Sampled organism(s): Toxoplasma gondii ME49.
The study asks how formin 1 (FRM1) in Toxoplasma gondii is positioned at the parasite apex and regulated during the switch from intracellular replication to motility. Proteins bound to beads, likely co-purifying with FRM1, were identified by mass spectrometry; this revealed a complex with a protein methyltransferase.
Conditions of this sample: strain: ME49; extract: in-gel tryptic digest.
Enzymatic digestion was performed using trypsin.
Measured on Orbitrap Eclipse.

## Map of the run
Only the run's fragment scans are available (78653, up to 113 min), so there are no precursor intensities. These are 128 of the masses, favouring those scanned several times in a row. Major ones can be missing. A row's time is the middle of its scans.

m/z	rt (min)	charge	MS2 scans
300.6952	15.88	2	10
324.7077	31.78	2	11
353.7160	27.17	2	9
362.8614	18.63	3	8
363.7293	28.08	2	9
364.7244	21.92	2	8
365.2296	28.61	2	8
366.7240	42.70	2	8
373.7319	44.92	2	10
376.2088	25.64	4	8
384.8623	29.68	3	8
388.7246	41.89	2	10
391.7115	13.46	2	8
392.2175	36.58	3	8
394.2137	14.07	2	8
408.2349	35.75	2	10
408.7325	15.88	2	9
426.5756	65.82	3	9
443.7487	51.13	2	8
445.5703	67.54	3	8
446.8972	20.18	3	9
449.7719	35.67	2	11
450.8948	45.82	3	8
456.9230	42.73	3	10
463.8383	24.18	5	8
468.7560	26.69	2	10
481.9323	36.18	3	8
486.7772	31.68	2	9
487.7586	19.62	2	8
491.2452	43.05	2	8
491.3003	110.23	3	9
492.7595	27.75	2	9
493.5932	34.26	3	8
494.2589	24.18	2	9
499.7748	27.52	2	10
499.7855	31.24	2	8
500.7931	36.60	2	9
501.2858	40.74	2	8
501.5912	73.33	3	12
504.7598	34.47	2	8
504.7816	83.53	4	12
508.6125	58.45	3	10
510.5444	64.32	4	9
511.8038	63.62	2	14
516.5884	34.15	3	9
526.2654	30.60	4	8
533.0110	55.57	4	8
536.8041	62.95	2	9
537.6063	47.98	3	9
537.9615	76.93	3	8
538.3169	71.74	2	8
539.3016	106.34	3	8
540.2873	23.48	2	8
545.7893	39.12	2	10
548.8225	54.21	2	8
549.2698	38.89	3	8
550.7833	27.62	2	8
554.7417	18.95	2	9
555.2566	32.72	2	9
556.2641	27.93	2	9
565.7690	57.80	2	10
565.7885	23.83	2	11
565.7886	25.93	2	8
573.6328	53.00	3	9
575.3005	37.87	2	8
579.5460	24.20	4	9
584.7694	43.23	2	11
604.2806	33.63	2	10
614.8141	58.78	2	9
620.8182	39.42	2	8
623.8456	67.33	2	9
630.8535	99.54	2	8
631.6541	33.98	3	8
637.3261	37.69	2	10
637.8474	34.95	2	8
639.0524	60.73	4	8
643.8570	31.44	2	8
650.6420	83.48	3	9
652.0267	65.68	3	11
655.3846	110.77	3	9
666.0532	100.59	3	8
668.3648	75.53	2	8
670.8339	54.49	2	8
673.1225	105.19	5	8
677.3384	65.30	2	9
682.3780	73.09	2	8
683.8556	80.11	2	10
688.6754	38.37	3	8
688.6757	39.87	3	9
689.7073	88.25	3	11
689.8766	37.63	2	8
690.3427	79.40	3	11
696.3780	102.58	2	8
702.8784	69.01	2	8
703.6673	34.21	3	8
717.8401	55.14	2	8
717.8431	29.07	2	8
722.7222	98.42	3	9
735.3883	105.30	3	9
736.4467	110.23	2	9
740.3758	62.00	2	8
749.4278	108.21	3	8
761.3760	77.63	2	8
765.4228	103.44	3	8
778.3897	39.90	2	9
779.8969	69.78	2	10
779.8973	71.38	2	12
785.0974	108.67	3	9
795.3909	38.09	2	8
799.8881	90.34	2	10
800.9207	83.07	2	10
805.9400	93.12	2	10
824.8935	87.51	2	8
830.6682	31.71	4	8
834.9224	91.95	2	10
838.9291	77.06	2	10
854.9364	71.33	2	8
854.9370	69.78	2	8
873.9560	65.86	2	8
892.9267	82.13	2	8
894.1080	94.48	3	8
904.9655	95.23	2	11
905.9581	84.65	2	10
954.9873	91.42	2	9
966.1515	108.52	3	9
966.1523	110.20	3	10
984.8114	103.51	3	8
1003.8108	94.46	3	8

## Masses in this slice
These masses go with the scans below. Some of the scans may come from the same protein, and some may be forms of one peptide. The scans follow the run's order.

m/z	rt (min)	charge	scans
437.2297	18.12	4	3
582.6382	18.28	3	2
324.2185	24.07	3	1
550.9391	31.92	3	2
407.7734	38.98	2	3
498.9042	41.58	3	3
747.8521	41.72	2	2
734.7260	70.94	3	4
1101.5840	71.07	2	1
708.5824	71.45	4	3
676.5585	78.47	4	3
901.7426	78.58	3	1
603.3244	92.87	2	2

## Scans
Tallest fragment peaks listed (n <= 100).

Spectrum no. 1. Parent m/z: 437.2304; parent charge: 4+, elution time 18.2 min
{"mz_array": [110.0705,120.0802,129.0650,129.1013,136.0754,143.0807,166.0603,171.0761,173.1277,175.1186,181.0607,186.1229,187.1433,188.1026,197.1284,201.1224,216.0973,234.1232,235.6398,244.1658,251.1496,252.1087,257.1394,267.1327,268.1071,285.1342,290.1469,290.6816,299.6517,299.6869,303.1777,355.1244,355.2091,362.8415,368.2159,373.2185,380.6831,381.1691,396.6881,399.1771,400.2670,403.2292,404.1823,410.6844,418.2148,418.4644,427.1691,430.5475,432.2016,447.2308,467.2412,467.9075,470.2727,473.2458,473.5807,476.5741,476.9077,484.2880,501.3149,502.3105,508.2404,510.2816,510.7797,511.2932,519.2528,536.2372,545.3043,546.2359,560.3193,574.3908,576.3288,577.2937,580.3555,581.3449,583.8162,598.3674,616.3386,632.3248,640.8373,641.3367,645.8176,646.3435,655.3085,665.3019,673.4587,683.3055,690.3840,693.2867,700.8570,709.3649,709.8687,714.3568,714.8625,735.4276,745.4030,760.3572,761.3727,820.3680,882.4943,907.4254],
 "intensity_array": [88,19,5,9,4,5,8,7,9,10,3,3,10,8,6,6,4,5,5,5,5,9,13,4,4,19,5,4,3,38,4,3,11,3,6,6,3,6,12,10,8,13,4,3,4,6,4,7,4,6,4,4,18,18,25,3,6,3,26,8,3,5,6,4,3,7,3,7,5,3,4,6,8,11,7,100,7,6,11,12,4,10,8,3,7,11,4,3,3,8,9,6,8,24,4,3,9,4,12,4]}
Candidate: NTIHNFHFHPTRPK (99%)
Peak assignments: 244.1658 = y2, 400.2670 = y3, 501.3149 = y4, 598.3674 = y5, 299.6869 = y5^2, 735.4276 = y6, 368.2159 = y6^2, 882.4943 = y7, 510.2816 = y8^2, 583.8162 = y9^2, 640.8373 = y10^2, 709.3649 = y11^2, 473.2458 = y11^3, 216.0973 = b2, 129.1013 = y1-H2O, 484.2880 = y4-NH3, 580.3555 = y5-H2O, 581.3449 = y5-NH3, 290.6816 = y5-H2O^2, 632.3248 = y10-NH3^2, 700.8570 = y11-NH3^2, 188.1026 = a2, 251.1496 = IH internal, 252.1087 = HN internal, 257.1394 = FH-CO internal, 285.1342 = FH internal, 355.2091 = PTR internal, 399.1771 = HNF internal, 432.2016 = FHF internal, 536.2372 = HNFH internal, 110.0705 = imm. H, 120.0802 = imm. F, 473.5807 = y11^3 M+1, 510.7797 = y8^2 M+1, 641.3367 = y10^2 M+1, 709.8687 = y11^2 M+1

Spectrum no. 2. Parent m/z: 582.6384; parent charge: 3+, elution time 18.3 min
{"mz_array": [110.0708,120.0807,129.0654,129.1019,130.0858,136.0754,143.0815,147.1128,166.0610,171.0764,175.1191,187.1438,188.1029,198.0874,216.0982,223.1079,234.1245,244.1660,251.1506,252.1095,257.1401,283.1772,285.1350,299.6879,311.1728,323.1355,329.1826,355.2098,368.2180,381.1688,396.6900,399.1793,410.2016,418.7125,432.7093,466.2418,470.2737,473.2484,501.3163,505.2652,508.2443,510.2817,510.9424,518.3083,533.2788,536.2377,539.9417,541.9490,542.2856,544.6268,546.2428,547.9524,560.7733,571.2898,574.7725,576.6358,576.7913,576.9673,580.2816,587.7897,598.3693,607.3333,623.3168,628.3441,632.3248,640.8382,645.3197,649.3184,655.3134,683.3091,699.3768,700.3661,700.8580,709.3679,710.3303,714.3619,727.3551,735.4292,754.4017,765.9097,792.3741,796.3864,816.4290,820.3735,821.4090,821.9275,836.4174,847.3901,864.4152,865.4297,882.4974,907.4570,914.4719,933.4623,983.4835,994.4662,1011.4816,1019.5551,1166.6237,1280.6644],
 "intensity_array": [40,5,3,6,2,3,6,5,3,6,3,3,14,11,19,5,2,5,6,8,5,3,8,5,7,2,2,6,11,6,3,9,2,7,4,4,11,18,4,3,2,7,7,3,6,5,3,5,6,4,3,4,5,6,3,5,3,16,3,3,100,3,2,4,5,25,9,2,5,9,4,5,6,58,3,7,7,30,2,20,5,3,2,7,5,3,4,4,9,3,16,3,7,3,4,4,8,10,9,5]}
The same neutral mass as scan 1, in a different charge state and at about the same time. The peaks in common include scan 1's y5^2, y6, y6^2, y7, y8^2, y10^2, y11^2 and y11^3.
Candidate: NTIHNFHFHPTRPK (99%)
Peak assignments: 147.1128 = y1, 244.1660 = y2, 501.3163 = y4, 598.3693 = y5, 299.6879 = y5^2, 735.4292 = y6, 368.2180 = y6^2, 882.4974 = y7, 1019.5551 = y8, 510.2817 = y8^2, 1166.6237 = y9, 1280.6644 = y10, 640.8382 = y10^2, 709.3679 = y11^2, 473.2484 = y11^3, 765.9097 = y12^2, 510.9424 = y12^3, 816.4290 = y13^2, 544.6268 = y13^3, 216.0982 = b2, 329.1826 = b3, 466.2418 = b4, 580.2816 = b5, 727.3551 = b6, 864.4152 = b7, 432.7093 = b7^2, 1011.4816 = b8, 574.7725 = b9^2, 129.1019 = y1-H2O, 130.0858 = y1-NH3, 632.3248 = y10-NH3^2, 700.3661 = y11-H2O^2, 700.8580 = y11-NH3^2, 198.0874 = b2-H2O, 311.1728 = b3-H2O, 710.3303 = b6-NH3, 847.3901 = b7-NH3, 188.1029 = a2, 836.4174 = a7, 983.4835 = a8, 576.6358 = p-H2O^3, 576.9673 = p-NH3^3, 251.1506 = IH internal, 252.1095 = HN internal, 257.1401 = FH-CO internal, 285.1350 = FH internal, 355.2098 = PTR internal, 399.1793 = HNF internal, 536.2377 = HNFH internal, 110.0708 = imm. H, 120.0807 = imm. F

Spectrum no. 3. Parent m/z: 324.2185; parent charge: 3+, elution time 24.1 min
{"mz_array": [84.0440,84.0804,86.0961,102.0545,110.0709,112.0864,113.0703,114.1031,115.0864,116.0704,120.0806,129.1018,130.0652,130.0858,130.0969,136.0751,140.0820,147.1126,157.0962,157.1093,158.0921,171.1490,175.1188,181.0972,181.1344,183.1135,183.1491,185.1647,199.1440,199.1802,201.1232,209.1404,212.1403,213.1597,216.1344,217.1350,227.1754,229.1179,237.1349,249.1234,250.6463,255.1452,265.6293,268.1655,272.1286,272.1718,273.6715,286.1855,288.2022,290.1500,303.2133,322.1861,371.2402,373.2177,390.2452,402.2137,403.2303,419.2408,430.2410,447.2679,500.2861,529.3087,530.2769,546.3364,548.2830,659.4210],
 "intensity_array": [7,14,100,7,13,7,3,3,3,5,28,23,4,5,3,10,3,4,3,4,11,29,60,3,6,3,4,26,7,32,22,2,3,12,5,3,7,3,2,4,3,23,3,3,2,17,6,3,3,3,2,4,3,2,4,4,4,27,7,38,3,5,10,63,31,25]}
Candidate: VVLIVGSKR (99%)
Peak assignments: 175.1188 = y1, 303.2133 = y2, 390.2452 = y3, 447.2679 = y4, 546.3364 = y5, 273.6715 = y5^2, 659.4210 = y6, 199.1440 = b2, 157.1093 = y1-H2O, 158.0921 = y1-NH3, 286.1855 = y2-NH3, 373.2177 = y3-NH3, 430.2410 = y4-NH3, 529.3087 = y5-NH3, 181.1344 = b2-H2O, 171.1490 = a2, 129.1018 = VG-CO internal, 157.0962 = VG internal, 185.1647 = VL-CO internal, 199.1802 = LI-CO internal, 213.1597 = VL internal, 216.1344 = SK internal, 227.1754 = LI internal, 84.0804 = imm. K-NH3, 86.0961 = imm. L/I, 112.0864 = imm. R-NH3

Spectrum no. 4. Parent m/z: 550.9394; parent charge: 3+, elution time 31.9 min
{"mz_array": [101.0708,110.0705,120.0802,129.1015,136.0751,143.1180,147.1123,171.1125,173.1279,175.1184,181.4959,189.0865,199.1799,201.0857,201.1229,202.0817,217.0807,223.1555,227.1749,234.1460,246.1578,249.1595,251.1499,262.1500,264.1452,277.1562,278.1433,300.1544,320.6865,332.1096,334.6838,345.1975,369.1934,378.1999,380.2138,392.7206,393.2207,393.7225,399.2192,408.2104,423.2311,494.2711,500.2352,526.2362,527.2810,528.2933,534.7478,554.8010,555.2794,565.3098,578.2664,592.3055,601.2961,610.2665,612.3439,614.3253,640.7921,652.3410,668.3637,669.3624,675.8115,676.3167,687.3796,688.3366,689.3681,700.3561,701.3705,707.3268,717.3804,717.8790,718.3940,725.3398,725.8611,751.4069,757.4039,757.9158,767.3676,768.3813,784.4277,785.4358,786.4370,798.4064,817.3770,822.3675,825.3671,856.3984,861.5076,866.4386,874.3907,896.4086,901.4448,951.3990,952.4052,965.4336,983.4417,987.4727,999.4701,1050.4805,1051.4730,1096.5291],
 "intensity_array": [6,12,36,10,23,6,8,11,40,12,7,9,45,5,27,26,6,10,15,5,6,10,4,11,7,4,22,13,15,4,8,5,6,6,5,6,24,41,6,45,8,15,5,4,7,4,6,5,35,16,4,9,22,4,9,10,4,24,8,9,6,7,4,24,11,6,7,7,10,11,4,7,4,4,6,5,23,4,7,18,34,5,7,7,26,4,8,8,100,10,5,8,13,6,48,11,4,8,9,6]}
Candidate: RNHFISEDSAATFR (99%)
Peak assignments: 175.1184 = y1, 423.2311 = y3, 494.2711 = y4, 565.3098 = y5, 652.3410 = y6, 767.3676 = y7, 896.4086 = y8, 983.4417 = y9, 1096.5291 = y10, 408.2104 = b3, 555.2794 = b4, 278.1433 = b4^2, 668.3637 = b5, 334.6838 = b5^2, 378.1999 = b6^2, 999.4701 = b8, 500.2352 = b8^2, 965.4336 = y9-H2O, 369.1934 = b6-H2O^2, 534.7478 = b9-H2O^2, 380.2138 = a3, 527.2810 = a4, 332.1096 = SED internal, 110.0705 = imm. H, 120.0802 = imm. F

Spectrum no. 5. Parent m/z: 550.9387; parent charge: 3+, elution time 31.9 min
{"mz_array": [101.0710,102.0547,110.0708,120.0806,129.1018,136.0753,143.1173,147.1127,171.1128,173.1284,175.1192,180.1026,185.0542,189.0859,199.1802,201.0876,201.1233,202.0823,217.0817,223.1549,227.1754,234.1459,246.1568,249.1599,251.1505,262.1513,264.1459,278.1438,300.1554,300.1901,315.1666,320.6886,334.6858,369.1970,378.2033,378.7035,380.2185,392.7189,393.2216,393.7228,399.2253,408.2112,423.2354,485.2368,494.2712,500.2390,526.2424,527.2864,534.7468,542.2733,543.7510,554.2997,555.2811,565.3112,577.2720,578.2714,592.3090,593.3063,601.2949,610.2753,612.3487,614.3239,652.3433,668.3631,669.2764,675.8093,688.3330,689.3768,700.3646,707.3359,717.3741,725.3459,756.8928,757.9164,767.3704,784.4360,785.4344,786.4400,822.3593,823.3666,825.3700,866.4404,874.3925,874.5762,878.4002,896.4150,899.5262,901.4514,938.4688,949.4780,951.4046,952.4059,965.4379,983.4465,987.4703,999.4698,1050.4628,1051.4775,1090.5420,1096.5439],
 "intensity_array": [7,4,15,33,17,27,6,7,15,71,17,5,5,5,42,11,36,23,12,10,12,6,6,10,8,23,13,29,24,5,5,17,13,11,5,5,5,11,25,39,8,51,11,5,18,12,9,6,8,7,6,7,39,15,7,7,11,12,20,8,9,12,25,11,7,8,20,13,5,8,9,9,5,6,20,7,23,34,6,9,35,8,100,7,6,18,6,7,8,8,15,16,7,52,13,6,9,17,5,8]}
Same precursor as scan 4 and at about the same time. Shared peaks include that scan's y1, y3, y4, y5, y6, y7, y8 and y9.
Candidate: RNHFISEDSAATFR (99%)
Peak assignments: 175.1192 = y1, 423.2354 = y3, 494.2712 = y4, 565.3112 = y5, 652.3433 = y6, 767.3704 = y7, 896.4150 = y8, 983.4465 = y9, 408.2112 = b3, 555.2811 = b4, 278.1438 = b4^2, 668.3631 = b5, 334.6858 = b5^2, 378.2033 = b6^2, 999.4698 = b8, 500.2390 = b8^2, 543.7510 = b9^2, 878.4002 = y8-H2O, 965.4379 = y9-H2O, 369.1970 = b6-H2O^2, 534.7468 = b9-H2O^2, 380.2185 = a3, 527.2864 = a4, 102.0547 = imm. E, 110.0708 = imm. H, 120.0806 = imm. F
Likely interfering peptide: TVVAEVVEDDSKDSR, charge 3, m/z 550.27; its peaks: 201.1233 = b2, 262.1513 = y2, 300.1901 = b3, 592.3090 = y5, 707.3359 = y6, 822.3593 = y7, 951.4046 = y8

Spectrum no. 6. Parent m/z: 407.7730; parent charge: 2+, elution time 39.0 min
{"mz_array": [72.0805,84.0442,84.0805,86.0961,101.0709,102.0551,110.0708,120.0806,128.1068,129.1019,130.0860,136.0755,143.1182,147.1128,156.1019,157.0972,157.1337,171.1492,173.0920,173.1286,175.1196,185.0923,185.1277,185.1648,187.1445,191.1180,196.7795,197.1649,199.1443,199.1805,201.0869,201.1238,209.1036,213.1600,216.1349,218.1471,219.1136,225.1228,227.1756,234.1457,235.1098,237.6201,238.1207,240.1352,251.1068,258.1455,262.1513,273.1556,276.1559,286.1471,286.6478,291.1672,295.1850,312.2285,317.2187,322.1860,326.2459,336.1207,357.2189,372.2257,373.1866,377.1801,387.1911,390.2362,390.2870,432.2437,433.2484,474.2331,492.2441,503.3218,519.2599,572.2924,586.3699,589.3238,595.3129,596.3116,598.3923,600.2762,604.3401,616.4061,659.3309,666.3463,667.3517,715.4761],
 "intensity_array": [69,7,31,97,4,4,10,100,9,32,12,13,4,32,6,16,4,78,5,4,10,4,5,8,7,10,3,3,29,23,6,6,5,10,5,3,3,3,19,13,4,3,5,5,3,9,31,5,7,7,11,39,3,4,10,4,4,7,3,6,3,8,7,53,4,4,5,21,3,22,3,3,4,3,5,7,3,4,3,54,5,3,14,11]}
Compared with scan 3, the neutral mass is about 156.10 Da lighter. The peaks in common include that scan's b2. Moved by the same mass: that scan's y2 to 147.1128 (y1 here), y3 to 234.1457 (y2 here), y4 to 291.1672 (y3 here), y5 to 390.2362 (y4 here), y6 to 503.3218 (y5 here).
Candidate: VVLIVGSK (99%)
Peak assignments: 147.1128 = y1, 234.1457 = y2, 291.1672 = y3, 390.2362 = y4, 503.3218 = y5, 616.4061 = y6, 715.4761 = y7, 199.1443 = b2, 312.2285 = b3, 129.1019 = y1-H2O, 130.0860 = y1-NH3, 216.1349 = y2-H2O, 273.1556 = y3-H2O, 372.2257 = y4-H2O, 598.3923 = y6-H2O, 171.1492 = a2, 157.0972 = VG internal, 185.1648 = VL-CO internal, 199.1805 = LI-CO internal, 213.1600 = VL internal, 227.1756 = LI internal, 326.2459 = VLI internal, 72.0805 = imm. V, 84.0805 = imm. K-NH3, 86.0961 = imm. L/I

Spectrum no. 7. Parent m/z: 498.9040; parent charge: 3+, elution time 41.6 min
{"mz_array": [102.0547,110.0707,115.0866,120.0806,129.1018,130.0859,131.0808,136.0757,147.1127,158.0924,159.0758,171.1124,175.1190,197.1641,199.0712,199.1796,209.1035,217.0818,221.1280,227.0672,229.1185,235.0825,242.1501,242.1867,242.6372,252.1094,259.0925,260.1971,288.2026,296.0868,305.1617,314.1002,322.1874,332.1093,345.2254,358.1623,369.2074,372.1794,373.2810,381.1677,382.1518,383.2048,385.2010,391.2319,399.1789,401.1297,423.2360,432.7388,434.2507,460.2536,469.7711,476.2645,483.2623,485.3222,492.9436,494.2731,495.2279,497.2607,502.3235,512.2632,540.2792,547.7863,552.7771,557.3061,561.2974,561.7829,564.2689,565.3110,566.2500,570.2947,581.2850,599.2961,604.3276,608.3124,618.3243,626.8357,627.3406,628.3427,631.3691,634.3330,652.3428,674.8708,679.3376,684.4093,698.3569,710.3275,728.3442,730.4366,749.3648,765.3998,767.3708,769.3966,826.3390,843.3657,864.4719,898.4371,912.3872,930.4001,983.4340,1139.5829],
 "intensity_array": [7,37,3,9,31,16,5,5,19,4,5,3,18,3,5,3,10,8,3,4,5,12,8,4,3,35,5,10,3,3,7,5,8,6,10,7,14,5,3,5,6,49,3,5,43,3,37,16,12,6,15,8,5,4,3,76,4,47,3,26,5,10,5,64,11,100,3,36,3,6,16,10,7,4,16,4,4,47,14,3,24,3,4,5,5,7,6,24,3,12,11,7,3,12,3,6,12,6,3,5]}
Compared with scan 5, the neutral mass is about 156.10 Da lighter. Recurring here: scan 5's y1, y3, y4, y5, y6 and y7. Shifted by that mass: that scan's b3 to 252.1094 (b2 here), b4 to 399.1789 (b3 here), b5 to 512.2632 (b4 here), b8 to 843.3657 (b7 here).
Candidate: NHFISEDSAATFR (99%)
Peak assignments: 175.1190 = y1, 322.1874 = y2, 423.2360 = y3, 494.2731 = y4, 565.3110 = y5, 652.3428 = y6, 767.3708 = y7, 252.1094 = b2, 399.1789 = b3, 512.2632 = b4, 599.2961 = b5, 728.3442 = b6, 843.3657 = b7, 930.4001 = b8, 158.0924 = y1-NH3, 305.1617 = y2-NH3, 476.2645 = y4-H2O, 634.3330 = y6-H2O, 749.3648 = y7-H2O, 235.0825 = b2-NH3, 381.1677 = b3-H2O, 382.1518 = b3-NH3, 581.2850 = b5-H2O, 710.3275 = b6-H2O, 826.3390 = b7-NH3, 912.3872 = b8-H2O, 314.1002 = SED-H2O internal, 332.1093 = SED internal, 102.0547 = imm. E, 110.0707 = imm. H, 120.0806 = imm. F
Likely interfering peptide: RVVSDAHVEELLK, charge 3, m/z 498.95; its peaks: 147.1127 = y1, 260.1971 = y2, 373.2810 = y3, 502.3235 = y4, 557.3061 = b5, 628.3427 = b6, 631.3691 = y5, 730.4366 = y6, 765.3998 = b7, 864.4719 = b8

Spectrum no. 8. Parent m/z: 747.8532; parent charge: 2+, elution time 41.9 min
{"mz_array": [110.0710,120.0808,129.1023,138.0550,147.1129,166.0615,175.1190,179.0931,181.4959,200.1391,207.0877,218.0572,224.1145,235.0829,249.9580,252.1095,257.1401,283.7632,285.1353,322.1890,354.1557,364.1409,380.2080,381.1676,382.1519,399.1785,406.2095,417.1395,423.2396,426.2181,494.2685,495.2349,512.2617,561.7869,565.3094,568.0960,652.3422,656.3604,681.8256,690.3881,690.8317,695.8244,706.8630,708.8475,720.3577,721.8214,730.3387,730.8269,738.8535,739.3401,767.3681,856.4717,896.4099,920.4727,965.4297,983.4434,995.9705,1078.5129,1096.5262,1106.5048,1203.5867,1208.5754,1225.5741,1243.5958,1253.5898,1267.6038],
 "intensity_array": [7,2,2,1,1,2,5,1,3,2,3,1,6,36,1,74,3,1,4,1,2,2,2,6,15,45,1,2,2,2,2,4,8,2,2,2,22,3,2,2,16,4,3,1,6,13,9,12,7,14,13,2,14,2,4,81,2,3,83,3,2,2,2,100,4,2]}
The same neutral mass as scan 7, at another charge and at about the same time. Shared peaks include scan 7's b4, y1, y2, y3, y4, y5, y6 and y7.
Candidate: NHFISEDSAATFR (99%)
Peak assignments: 175.1190 = y1, 322.1890 = y2, 423.2396 = y3, 494.2685 = y4, 565.3094 = y5, 652.3422 = y6, 767.3681 = y7, 896.4099 = y8, 983.4434 = y9, 1096.5262 = y10, 1243.5958 = y11, 690.8317 = y12^2, 252.1095 = b2, 399.1785 = b3, 512.2617 = b4, 406.2095 = y3-NH3, 965.4297 = y9-H2O, 1078.5129 = y10-H2O, 1225.5741 = y11-H2O, 681.8256 = y12-H2O^2, 235.0829 = b2-NH3, 381.1676 = b3-H2O, 382.1519 = b3-NH3, 495.2349 = b4-NH3, 224.1145 = a2, 738.8535 = p-H2O^2, 739.3401 = p-NH3^2, 257.1401 = HF-CO internal, 285.1353 = HF internal, 110.0710 = imm. H, 120.0808 = imm. F

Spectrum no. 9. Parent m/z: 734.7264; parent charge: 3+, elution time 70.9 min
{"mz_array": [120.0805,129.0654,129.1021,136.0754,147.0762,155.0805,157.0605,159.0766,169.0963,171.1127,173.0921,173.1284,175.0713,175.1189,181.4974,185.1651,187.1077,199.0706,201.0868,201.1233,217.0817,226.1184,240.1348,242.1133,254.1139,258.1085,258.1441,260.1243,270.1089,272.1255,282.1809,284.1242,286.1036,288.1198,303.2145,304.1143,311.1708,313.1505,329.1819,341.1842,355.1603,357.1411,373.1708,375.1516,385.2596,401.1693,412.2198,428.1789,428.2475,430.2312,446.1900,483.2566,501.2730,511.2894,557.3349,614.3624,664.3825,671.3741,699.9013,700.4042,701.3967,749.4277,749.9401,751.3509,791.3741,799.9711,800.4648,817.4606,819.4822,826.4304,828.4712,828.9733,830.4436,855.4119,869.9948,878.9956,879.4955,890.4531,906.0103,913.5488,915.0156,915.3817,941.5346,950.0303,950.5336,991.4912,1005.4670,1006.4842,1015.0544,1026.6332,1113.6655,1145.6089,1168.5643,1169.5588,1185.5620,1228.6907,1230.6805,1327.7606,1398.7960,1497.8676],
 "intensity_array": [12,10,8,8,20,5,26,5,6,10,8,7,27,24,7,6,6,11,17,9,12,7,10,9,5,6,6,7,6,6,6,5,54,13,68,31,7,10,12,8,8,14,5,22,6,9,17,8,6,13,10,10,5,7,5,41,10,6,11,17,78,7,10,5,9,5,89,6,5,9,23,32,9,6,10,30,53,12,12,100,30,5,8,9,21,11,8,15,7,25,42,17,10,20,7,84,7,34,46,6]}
Candidate: SSEAATGTVAVDSIIVSPVDKR (99%)
Peak assignments: 175.1189 = y1, 303.2145 = y2, 614.3624 = y5, 701.3967 = y6, 800.4648 = y7, 913.5488 = y8, 1026.6332 = y9, 1113.6655 = y10, 557.3349 = y10^2, 1228.6907 = y11, 1327.7606 = y12, 664.3825 = y12^2, 1398.7960 = y13, 699.9013 = y13^2, 1497.8676 = y14, 828.4712 = y16^2, 878.9956 = y17^2, 950.0303 = y19^2, 175.0713 = b2, 304.1143 = b3, 375.1516 = b4, 446.1900 = b5, 869.9948 = y17-H2O^2, 157.0605 = b2-H2O, 286.1036 = b3-H2O, 357.1411 = b4-H2O, 428.1789 = b5-H2O, 147.0762 = a2, 155.0805 = AT-H2O internal, 159.0766 = TG internal, 169.0963 = VS-H2O internal, 171.1127 = VA internal, 173.0921 = AT internal, 173.1284 = TV-CO internal, 187.1077 = VS internal, 199.0706 = SE-H2O internal, 201.0868 = EA internal, 201.1233 = TV internal, 217.0817 = SE internal, 240.1348 = GTV-H2O internal, 242.1133 = TGT-H2O internal, 254.1139 = EAA-H2O internal, 258.1441 = GTV internal, 260.1243 = TGT internal, 270.1089 = SEA-H2O internal, 272.1255 = EAA internal, 288.1198 = SEA internal, 329.1819 = GTVA internal, 373.1708 = EAAT internal, 700.4042 = y13^2 M+1, 828.9733 = y16^2 M+1, 879.4955 = y17^2 M+1, 950.5336 = y19^2 M+1

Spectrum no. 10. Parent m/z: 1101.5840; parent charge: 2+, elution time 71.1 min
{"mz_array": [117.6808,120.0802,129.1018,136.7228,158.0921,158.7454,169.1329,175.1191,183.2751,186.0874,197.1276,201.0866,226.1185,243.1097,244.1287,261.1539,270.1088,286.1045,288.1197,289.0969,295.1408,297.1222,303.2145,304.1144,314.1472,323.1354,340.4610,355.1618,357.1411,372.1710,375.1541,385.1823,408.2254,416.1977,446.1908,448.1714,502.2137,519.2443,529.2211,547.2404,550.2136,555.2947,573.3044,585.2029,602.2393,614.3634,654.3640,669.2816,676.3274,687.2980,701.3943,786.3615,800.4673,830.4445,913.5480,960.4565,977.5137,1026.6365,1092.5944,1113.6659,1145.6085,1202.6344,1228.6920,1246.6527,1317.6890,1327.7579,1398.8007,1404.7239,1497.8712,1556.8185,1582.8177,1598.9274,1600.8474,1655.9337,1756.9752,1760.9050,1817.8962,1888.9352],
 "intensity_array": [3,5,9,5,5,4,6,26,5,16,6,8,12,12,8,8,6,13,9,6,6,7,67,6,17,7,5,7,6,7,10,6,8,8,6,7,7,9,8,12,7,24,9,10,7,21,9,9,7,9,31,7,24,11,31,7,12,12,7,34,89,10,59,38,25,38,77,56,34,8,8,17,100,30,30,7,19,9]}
The same neutral mass as scan 9, at another charge and at about the same time. The peaks in common include that scan's y7, y8, y9, y10, y11, y12, y13 and y14.
Candidate: SSEAATGTVAVDSIIVSPVDKR (99%)
Peak assignments: 175.1191 = y1, 303.2145 = y2, 614.3634 = y5, 701.3943 = y6, 800.4673 = y7, 913.5480 = y8, 1026.6365 = y9, 1113.6659 = y10, 1228.6920 = y11, 1327.7579 = y12, 1398.8007 = y13, 1497.8712 = y14, 1598.9274 = y15, 1655.9337 = y16, 1756.9752 = y17, 304.1144 = b3, 375.1541 = b4, 446.1908 = b5, 547.2404 = b6, 158.0921 = y1-NH3, 286.1045 = b3-H2O, 357.1411 = b4-H2O, 529.2211 = b6-H2O, 687.2980 = b8-H2O, 786.3615 = b9-H2O, 519.2443 = a6, 1092.5944 = p-H2O^2, 169.1329 = PV-CO internal, 197.1276 = PV internal, 201.0866 = EA internal, 244.1287 = DK internal, 270.1088 = SEA-H2O internal, 288.1197 = SEA internal

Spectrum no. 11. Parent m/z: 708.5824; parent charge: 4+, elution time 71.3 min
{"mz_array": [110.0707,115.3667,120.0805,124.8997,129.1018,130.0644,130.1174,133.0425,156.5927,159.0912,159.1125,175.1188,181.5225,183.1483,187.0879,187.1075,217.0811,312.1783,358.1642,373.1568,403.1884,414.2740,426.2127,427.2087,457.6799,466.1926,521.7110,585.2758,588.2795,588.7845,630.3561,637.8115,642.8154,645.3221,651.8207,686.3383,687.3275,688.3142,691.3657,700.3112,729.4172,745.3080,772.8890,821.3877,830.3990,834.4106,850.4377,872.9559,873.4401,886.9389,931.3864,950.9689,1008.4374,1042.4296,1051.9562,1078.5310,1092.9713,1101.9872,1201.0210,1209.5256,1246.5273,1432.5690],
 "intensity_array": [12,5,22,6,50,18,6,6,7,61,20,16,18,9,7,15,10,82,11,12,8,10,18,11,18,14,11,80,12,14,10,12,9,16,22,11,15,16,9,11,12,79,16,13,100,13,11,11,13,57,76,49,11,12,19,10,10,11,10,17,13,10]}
Candidate: KVSVSEVSFDSHIEDIQWC[Carbamidomethyl]GTDHR (99%)
Peak assignments: 175.1188 = y1, 312.1783 = y2, 156.5927 = y2^2, 427.2087 = y3, 585.2758 = y5, 745.3080 = y6, 373.1568 = y6^2, 931.3864 = y7, 466.1926 = y7^2, 1008.4374 = y16^2, 1051.9562 = y17^2, 1209.5256 = y20^2, 414.2740 = b4, 729.4172 = b7, 651.8207 = b12^2, 772.8890 = b14^2, 830.3990 = b15^2, 886.9389 = b16^2, 950.9689 = b17^2, 457.6799 = y7-NH3^2, 1042.4296 = y8-NH3, 521.7110 = y8-NH3^2, 1092.9713 = y18-NH3^2, 1201.0210 = y20-NH3^2, 642.8154 = b12-H2O^2, 821.3877 = b15-H2O^2, 159.1125 = VS-CO internal, 187.1075 = VS internal, 217.0811 = SE internal, 358.1642 = IED internal, 110.0707 = imm. H, 120.0805 = imm. F, 133.0425 = imm. C(cam), 159.0912 = imm. W

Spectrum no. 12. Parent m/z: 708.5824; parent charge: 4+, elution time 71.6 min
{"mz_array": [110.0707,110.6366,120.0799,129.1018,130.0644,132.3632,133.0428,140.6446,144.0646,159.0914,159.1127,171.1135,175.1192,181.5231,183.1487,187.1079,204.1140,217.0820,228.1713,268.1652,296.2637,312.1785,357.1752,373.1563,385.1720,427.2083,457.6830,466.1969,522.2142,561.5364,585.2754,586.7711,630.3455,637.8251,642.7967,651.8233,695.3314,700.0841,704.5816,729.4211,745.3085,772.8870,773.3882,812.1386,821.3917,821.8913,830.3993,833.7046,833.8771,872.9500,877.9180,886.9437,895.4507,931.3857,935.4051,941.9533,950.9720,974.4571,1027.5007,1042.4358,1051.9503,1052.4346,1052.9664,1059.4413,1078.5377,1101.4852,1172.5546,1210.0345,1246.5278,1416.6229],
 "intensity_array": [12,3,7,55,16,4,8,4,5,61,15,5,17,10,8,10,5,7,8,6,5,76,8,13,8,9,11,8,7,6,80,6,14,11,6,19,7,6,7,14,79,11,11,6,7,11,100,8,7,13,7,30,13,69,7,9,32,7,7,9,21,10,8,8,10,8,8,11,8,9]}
Same precursor as scan 11 and at about the same time. The peaks in common include scan 11's y2, y3, y5, y6, y6^2, y7, y7^2 and y17^2.
Candidate: KVSVSEVSFDSHIEDIQWC[Carbamidomethyl]GTDHR (99%)
Peak assignments: 175.1192 = y1, 312.1785 = y2, 427.2083 = y3, 585.2754 = y5, 745.3085 = y6, 373.1563 = y6^2, 931.3857 = y7, 466.1969 = y7^2, 1059.4413 = y8, 586.7711 = y9^2, 833.8771 = y13^2, 1051.9503 = y17^2, 1101.4852 = y18^2, 228.1713 = b2, 630.3455 = b6, 729.4211 = b7, 1078.5377 = b10, 651.8233 = b12^2, 772.8870 = b14^2, 830.3993 = b15^2, 886.9437 = b16^2, 950.9720 = b17^2, 457.6830 = y7-NH3^2, 821.3917 = b15-H2O^2, 821.8913 = b15-NH3^2, 941.9533 = b17-H2O^2, 159.1127 = VS-CO internal, 187.1079 = VS internal, 217.0820 = SE internal, 357.1752 = DIQ internal, 110.0707 = imm. H, 120.0799 = imm. F, 133.0428 = imm. C(cam), 159.0914 = imm. W, 773.3882 = b14^2 M+1

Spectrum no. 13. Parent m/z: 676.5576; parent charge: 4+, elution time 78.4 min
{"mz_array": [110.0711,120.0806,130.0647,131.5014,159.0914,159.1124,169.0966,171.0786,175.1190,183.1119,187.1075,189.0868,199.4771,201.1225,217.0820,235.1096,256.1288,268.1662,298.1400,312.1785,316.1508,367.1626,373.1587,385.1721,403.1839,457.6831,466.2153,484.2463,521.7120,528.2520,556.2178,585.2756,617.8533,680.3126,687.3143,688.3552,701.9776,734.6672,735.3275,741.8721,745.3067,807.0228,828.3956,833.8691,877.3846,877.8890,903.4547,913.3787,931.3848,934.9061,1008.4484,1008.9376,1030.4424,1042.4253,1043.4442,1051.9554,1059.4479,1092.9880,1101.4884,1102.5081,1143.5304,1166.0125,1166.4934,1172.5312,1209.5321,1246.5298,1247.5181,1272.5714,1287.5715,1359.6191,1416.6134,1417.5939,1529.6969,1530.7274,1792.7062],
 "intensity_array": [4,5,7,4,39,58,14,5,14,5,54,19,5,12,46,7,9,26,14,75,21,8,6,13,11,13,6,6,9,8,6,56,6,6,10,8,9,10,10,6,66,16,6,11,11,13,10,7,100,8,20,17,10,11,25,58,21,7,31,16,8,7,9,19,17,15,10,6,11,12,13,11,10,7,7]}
Compared with scan 11, this peptide measures about 128.10 Da lighter. The peaks in common include that scan's y2, y5, y6, y6^2, y7, y16^2, y17^2 and y20^2.
Candidate: VSVSEVSFDSHIEDIQWC[Carbamidomethyl]GTDHR (99%)
Peak assignments: 175.1190 = y1, 312.1785 = y2, 528.2520 = y4, 585.2756 = y5, 745.3067 = y6, 373.1587 = y6^2, 931.3848 = y7, 1059.4479 = y8, 1172.5312 = y9, 1287.5715 = y10, 1416.6134 = y11, 1529.6969 = y12, 833.8691 = y13^2, 877.3846 = y14^2, 934.9061 = y15^2, 1008.4484 = y16^2, 1051.9554 = y17^2, 1101.4884 = y18^2, 734.6672 = y18^3, 1166.0125 = y19^2, 1209.5321 = y20^2, 187.1075 = b2, 688.3552 = b7, 913.3787 = y7-H2O, 457.6831 = y7-NH3^2, 1042.4253 = y8-NH3, 521.7120 = y8-NH3^2, 1043.4442 = y17-NH3^2, 1092.9880 = y18-NH3^2, 169.0966 = b2-H2O, 268.1662 = b3-H2O, 484.2463 = b5-H2O, 159.1124 = a2, 189.0868 = SE-CO internal, 217.0820 = SE internal, 235.1096 = SF internal, 298.1400 = VSE-H2O internal, 316.1508 = VSE internal, 403.1839 = SVSE internal, 110.0711 = imm. H, 120.0806 = imm. F, 159.0914 = imm. W, 877.8890 = y14^2 M+1

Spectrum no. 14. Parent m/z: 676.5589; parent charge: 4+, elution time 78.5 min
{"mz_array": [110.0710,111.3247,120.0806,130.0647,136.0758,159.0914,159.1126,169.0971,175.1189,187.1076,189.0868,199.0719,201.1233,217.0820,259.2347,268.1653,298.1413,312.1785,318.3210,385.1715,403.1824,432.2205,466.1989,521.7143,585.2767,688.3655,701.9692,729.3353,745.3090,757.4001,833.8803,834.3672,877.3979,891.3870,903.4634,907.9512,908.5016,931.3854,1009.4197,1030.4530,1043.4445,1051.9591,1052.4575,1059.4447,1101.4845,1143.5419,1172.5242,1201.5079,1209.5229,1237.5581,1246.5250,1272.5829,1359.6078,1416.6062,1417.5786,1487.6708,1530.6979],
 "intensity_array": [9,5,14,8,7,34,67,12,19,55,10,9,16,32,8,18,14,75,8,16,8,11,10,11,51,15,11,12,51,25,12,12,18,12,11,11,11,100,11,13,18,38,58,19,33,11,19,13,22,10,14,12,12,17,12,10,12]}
The same precursor as scan 13 and at about the same time. The peaks in common include scan 13's y8, y9, y11, y13^2, y14^2, y17^2, y18^2 and y20^2.
Candidate: VSVSEVSFDSHIEDIQWC[Carbamidomethyl]GTDHR (99%)
Peak assignments: 175.1189 = y1, 312.1785 = y2, 585.2767 = y5, 745.3090 = y6, 931.3854 = y7, 466.1989 = y7^2, 1059.4447 = y8, 1172.5242 = y9, 1416.6062 = y11, 833.8803 = y13^2, 877.3979 = y14^2, 1051.9591 = y17^2, 1101.4845 = y18^2, 1209.5229 = y20^2, 187.1076 = b2, 521.7143 = y8-NH3^2, 1043.4445 = y17-NH3^2, 169.0971 = b2-H2O, 268.1653 = b3-H2O, 159.1126 = a2, 189.0868 = SE-CO internal, 199.0719 = SE-H2O internal, 217.0820 = SE internal, 403.1824 = SVSE internal, 110.0710 = imm. H, 120.0806 = imm. F, 159.0914 = imm. W, 1052.4575 = y17^2 M+1

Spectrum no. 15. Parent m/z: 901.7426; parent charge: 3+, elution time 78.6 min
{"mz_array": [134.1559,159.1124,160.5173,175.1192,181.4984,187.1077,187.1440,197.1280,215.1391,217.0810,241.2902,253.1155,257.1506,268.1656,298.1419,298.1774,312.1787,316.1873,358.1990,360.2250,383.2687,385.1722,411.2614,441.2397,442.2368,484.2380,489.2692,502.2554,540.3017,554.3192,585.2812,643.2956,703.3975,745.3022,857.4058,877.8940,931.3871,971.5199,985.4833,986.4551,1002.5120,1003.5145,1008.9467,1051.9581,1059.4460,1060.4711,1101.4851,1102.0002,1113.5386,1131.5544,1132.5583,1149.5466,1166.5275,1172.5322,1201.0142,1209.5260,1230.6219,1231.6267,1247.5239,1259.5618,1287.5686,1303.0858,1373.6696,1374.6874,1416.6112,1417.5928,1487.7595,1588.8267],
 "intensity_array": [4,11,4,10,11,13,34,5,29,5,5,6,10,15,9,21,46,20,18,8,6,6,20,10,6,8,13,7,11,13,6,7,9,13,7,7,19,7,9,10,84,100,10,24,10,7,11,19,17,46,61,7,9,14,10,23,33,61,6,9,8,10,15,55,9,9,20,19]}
Same neutral mass as scan 14, in a different charge state and at about the same time. The peaks in common include that scan's y6, y7, y8, y9, y11, y17^2, y18^2 and y20^2.
Candidate: VSVSEVSFDSHIEDIQWC[Carbamidomethyl]GTDHR (99%)
Peak assignments: 175.1192 = y1, 312.1787 = y2, 585.2812 = y5, 745.3022 = y6, 931.3871 = y7, 1059.4460 = y8, 1172.5322 = y9, 1287.5686 = y10, 1416.6112 = y11, 1051.9581 = y17^2, 1101.4851 = y18^2, 1209.5260 = y20^2, 187.1077 = b2, 502.2554 = b5, 1201.0142 = y20-NH3^2, 268.1656 = b3-H2O, 484.2380 = b5-H2O, 159.1124 = a2

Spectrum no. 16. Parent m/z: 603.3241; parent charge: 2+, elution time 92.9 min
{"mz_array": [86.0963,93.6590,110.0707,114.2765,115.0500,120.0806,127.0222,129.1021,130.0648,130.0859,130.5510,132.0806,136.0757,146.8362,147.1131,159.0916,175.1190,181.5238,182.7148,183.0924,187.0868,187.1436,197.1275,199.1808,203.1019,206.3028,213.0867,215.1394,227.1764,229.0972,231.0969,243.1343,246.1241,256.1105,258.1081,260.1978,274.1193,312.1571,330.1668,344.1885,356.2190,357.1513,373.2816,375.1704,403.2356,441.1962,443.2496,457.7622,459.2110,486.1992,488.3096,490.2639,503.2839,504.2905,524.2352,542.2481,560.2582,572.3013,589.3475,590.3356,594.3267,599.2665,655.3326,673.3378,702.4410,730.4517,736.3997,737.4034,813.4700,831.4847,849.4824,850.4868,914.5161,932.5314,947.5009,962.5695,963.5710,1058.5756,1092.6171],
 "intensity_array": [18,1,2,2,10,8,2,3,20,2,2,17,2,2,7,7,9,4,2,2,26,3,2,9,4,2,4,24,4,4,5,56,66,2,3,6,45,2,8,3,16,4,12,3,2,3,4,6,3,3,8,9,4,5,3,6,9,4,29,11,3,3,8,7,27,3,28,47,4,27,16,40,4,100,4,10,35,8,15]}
Candidate: SWTEITDLLK (99%)
Peak assignments: 147.1131 = y1, 260.1978 = y2, 373.2816 = y3, 488.3096 = y4, 702.4410 = y6, 831.4847 = y7, 932.5314 = y8, 274.1193 = b2, 375.1704 = b3, 129.1021 = y1-H2O, 130.0859 = y1-NH3, 813.4700 = y7-H2O, 914.5161 = y8-H2O, 457.7622 = y8-H2O^2, 256.1105 = b2-H2O, 486.1992 = b4-H2O, 246.1241 = a2, 187.1436 = IT-CO internal, 197.1275 = IT-H2O internal, 199.1808 = LL-CO internal, 203.1019 = TE-CO internal, 213.0867 = TE-H2O internal, 215.1394 = IT internal, 227.1764 = LL internal, 231.0969 = TE internal, 312.1571 = ITD-H2O internal, 330.1668 = ITD internal, 443.2496 = ITDL internal, 459.2110 = EITD internal, 86.0963 = imm. L/I, 159.0916 = imm. W
Likely interfering peptide: IEIIFVSLDR, charge 2, m/z 602.85; its peaks: 175.1190 = y1, 243.1343 = b2, 356.2190 = b3, 490.2639 = y4, 736.3997 = y6, 849.4824 = y7, 962.5695 = y8

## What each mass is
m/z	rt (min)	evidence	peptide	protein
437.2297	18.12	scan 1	NTIHNFHFHPTRPK	Sortilin, putative (S8F3E1)
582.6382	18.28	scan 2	NTIHNFHFHPTRPK	Sortilin, putative (S8F3E1)
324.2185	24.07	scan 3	VVLIVGSKR	Sortilin, putative (S8F3E1)
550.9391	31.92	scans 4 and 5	RNHFISEDSAATFR	Sortilin, putative (S8F3E1)
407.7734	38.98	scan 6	VVLIVGSK	Sortilin, putative (S8F3E1)
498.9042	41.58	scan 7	NHFISEDSAATFR	Sortilin, putative (S8F3E1)
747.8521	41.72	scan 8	NHFISEDSAATFR	Sortilin, putative (S8F3E1)
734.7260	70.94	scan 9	SSEAATGTVAVDSIIVSPVDKR	Sortilin, putative (S8F3E1)
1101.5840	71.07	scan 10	SSEAATGTVAVDSIIVSPVDKR	Sortilin, putative (S8F3E1)
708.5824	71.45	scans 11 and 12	KVSVSEVSFDSHIEDIQWC[Carbamidomethyl]GTDHR	Sortilin, putative (S8F3E1)
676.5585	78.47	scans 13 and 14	VSVSEVSFDSHIEDIQWC[Carbamidomethyl]GTDHR	Sortilin, putative (S8F3E1)
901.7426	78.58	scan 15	VSVSEVSFDSHIEDIQWC[Carbamidomethyl]GTDHR	Sortilin, putative (S8F3E1)
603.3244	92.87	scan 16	SWTEITDLLK	Sortilin, putative (S8F3E1)

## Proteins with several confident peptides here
- Scans 1, 2, 3, 4, 5, 6, 7, 8, 9, 10, 11, 12, 13, 14, 15 and 16: 9 peptides of Sortilin, putative (TGME49_290160, S8F3E1). These scans cover residues 130-153, 173-226 and 232-245 of its 1033 residues.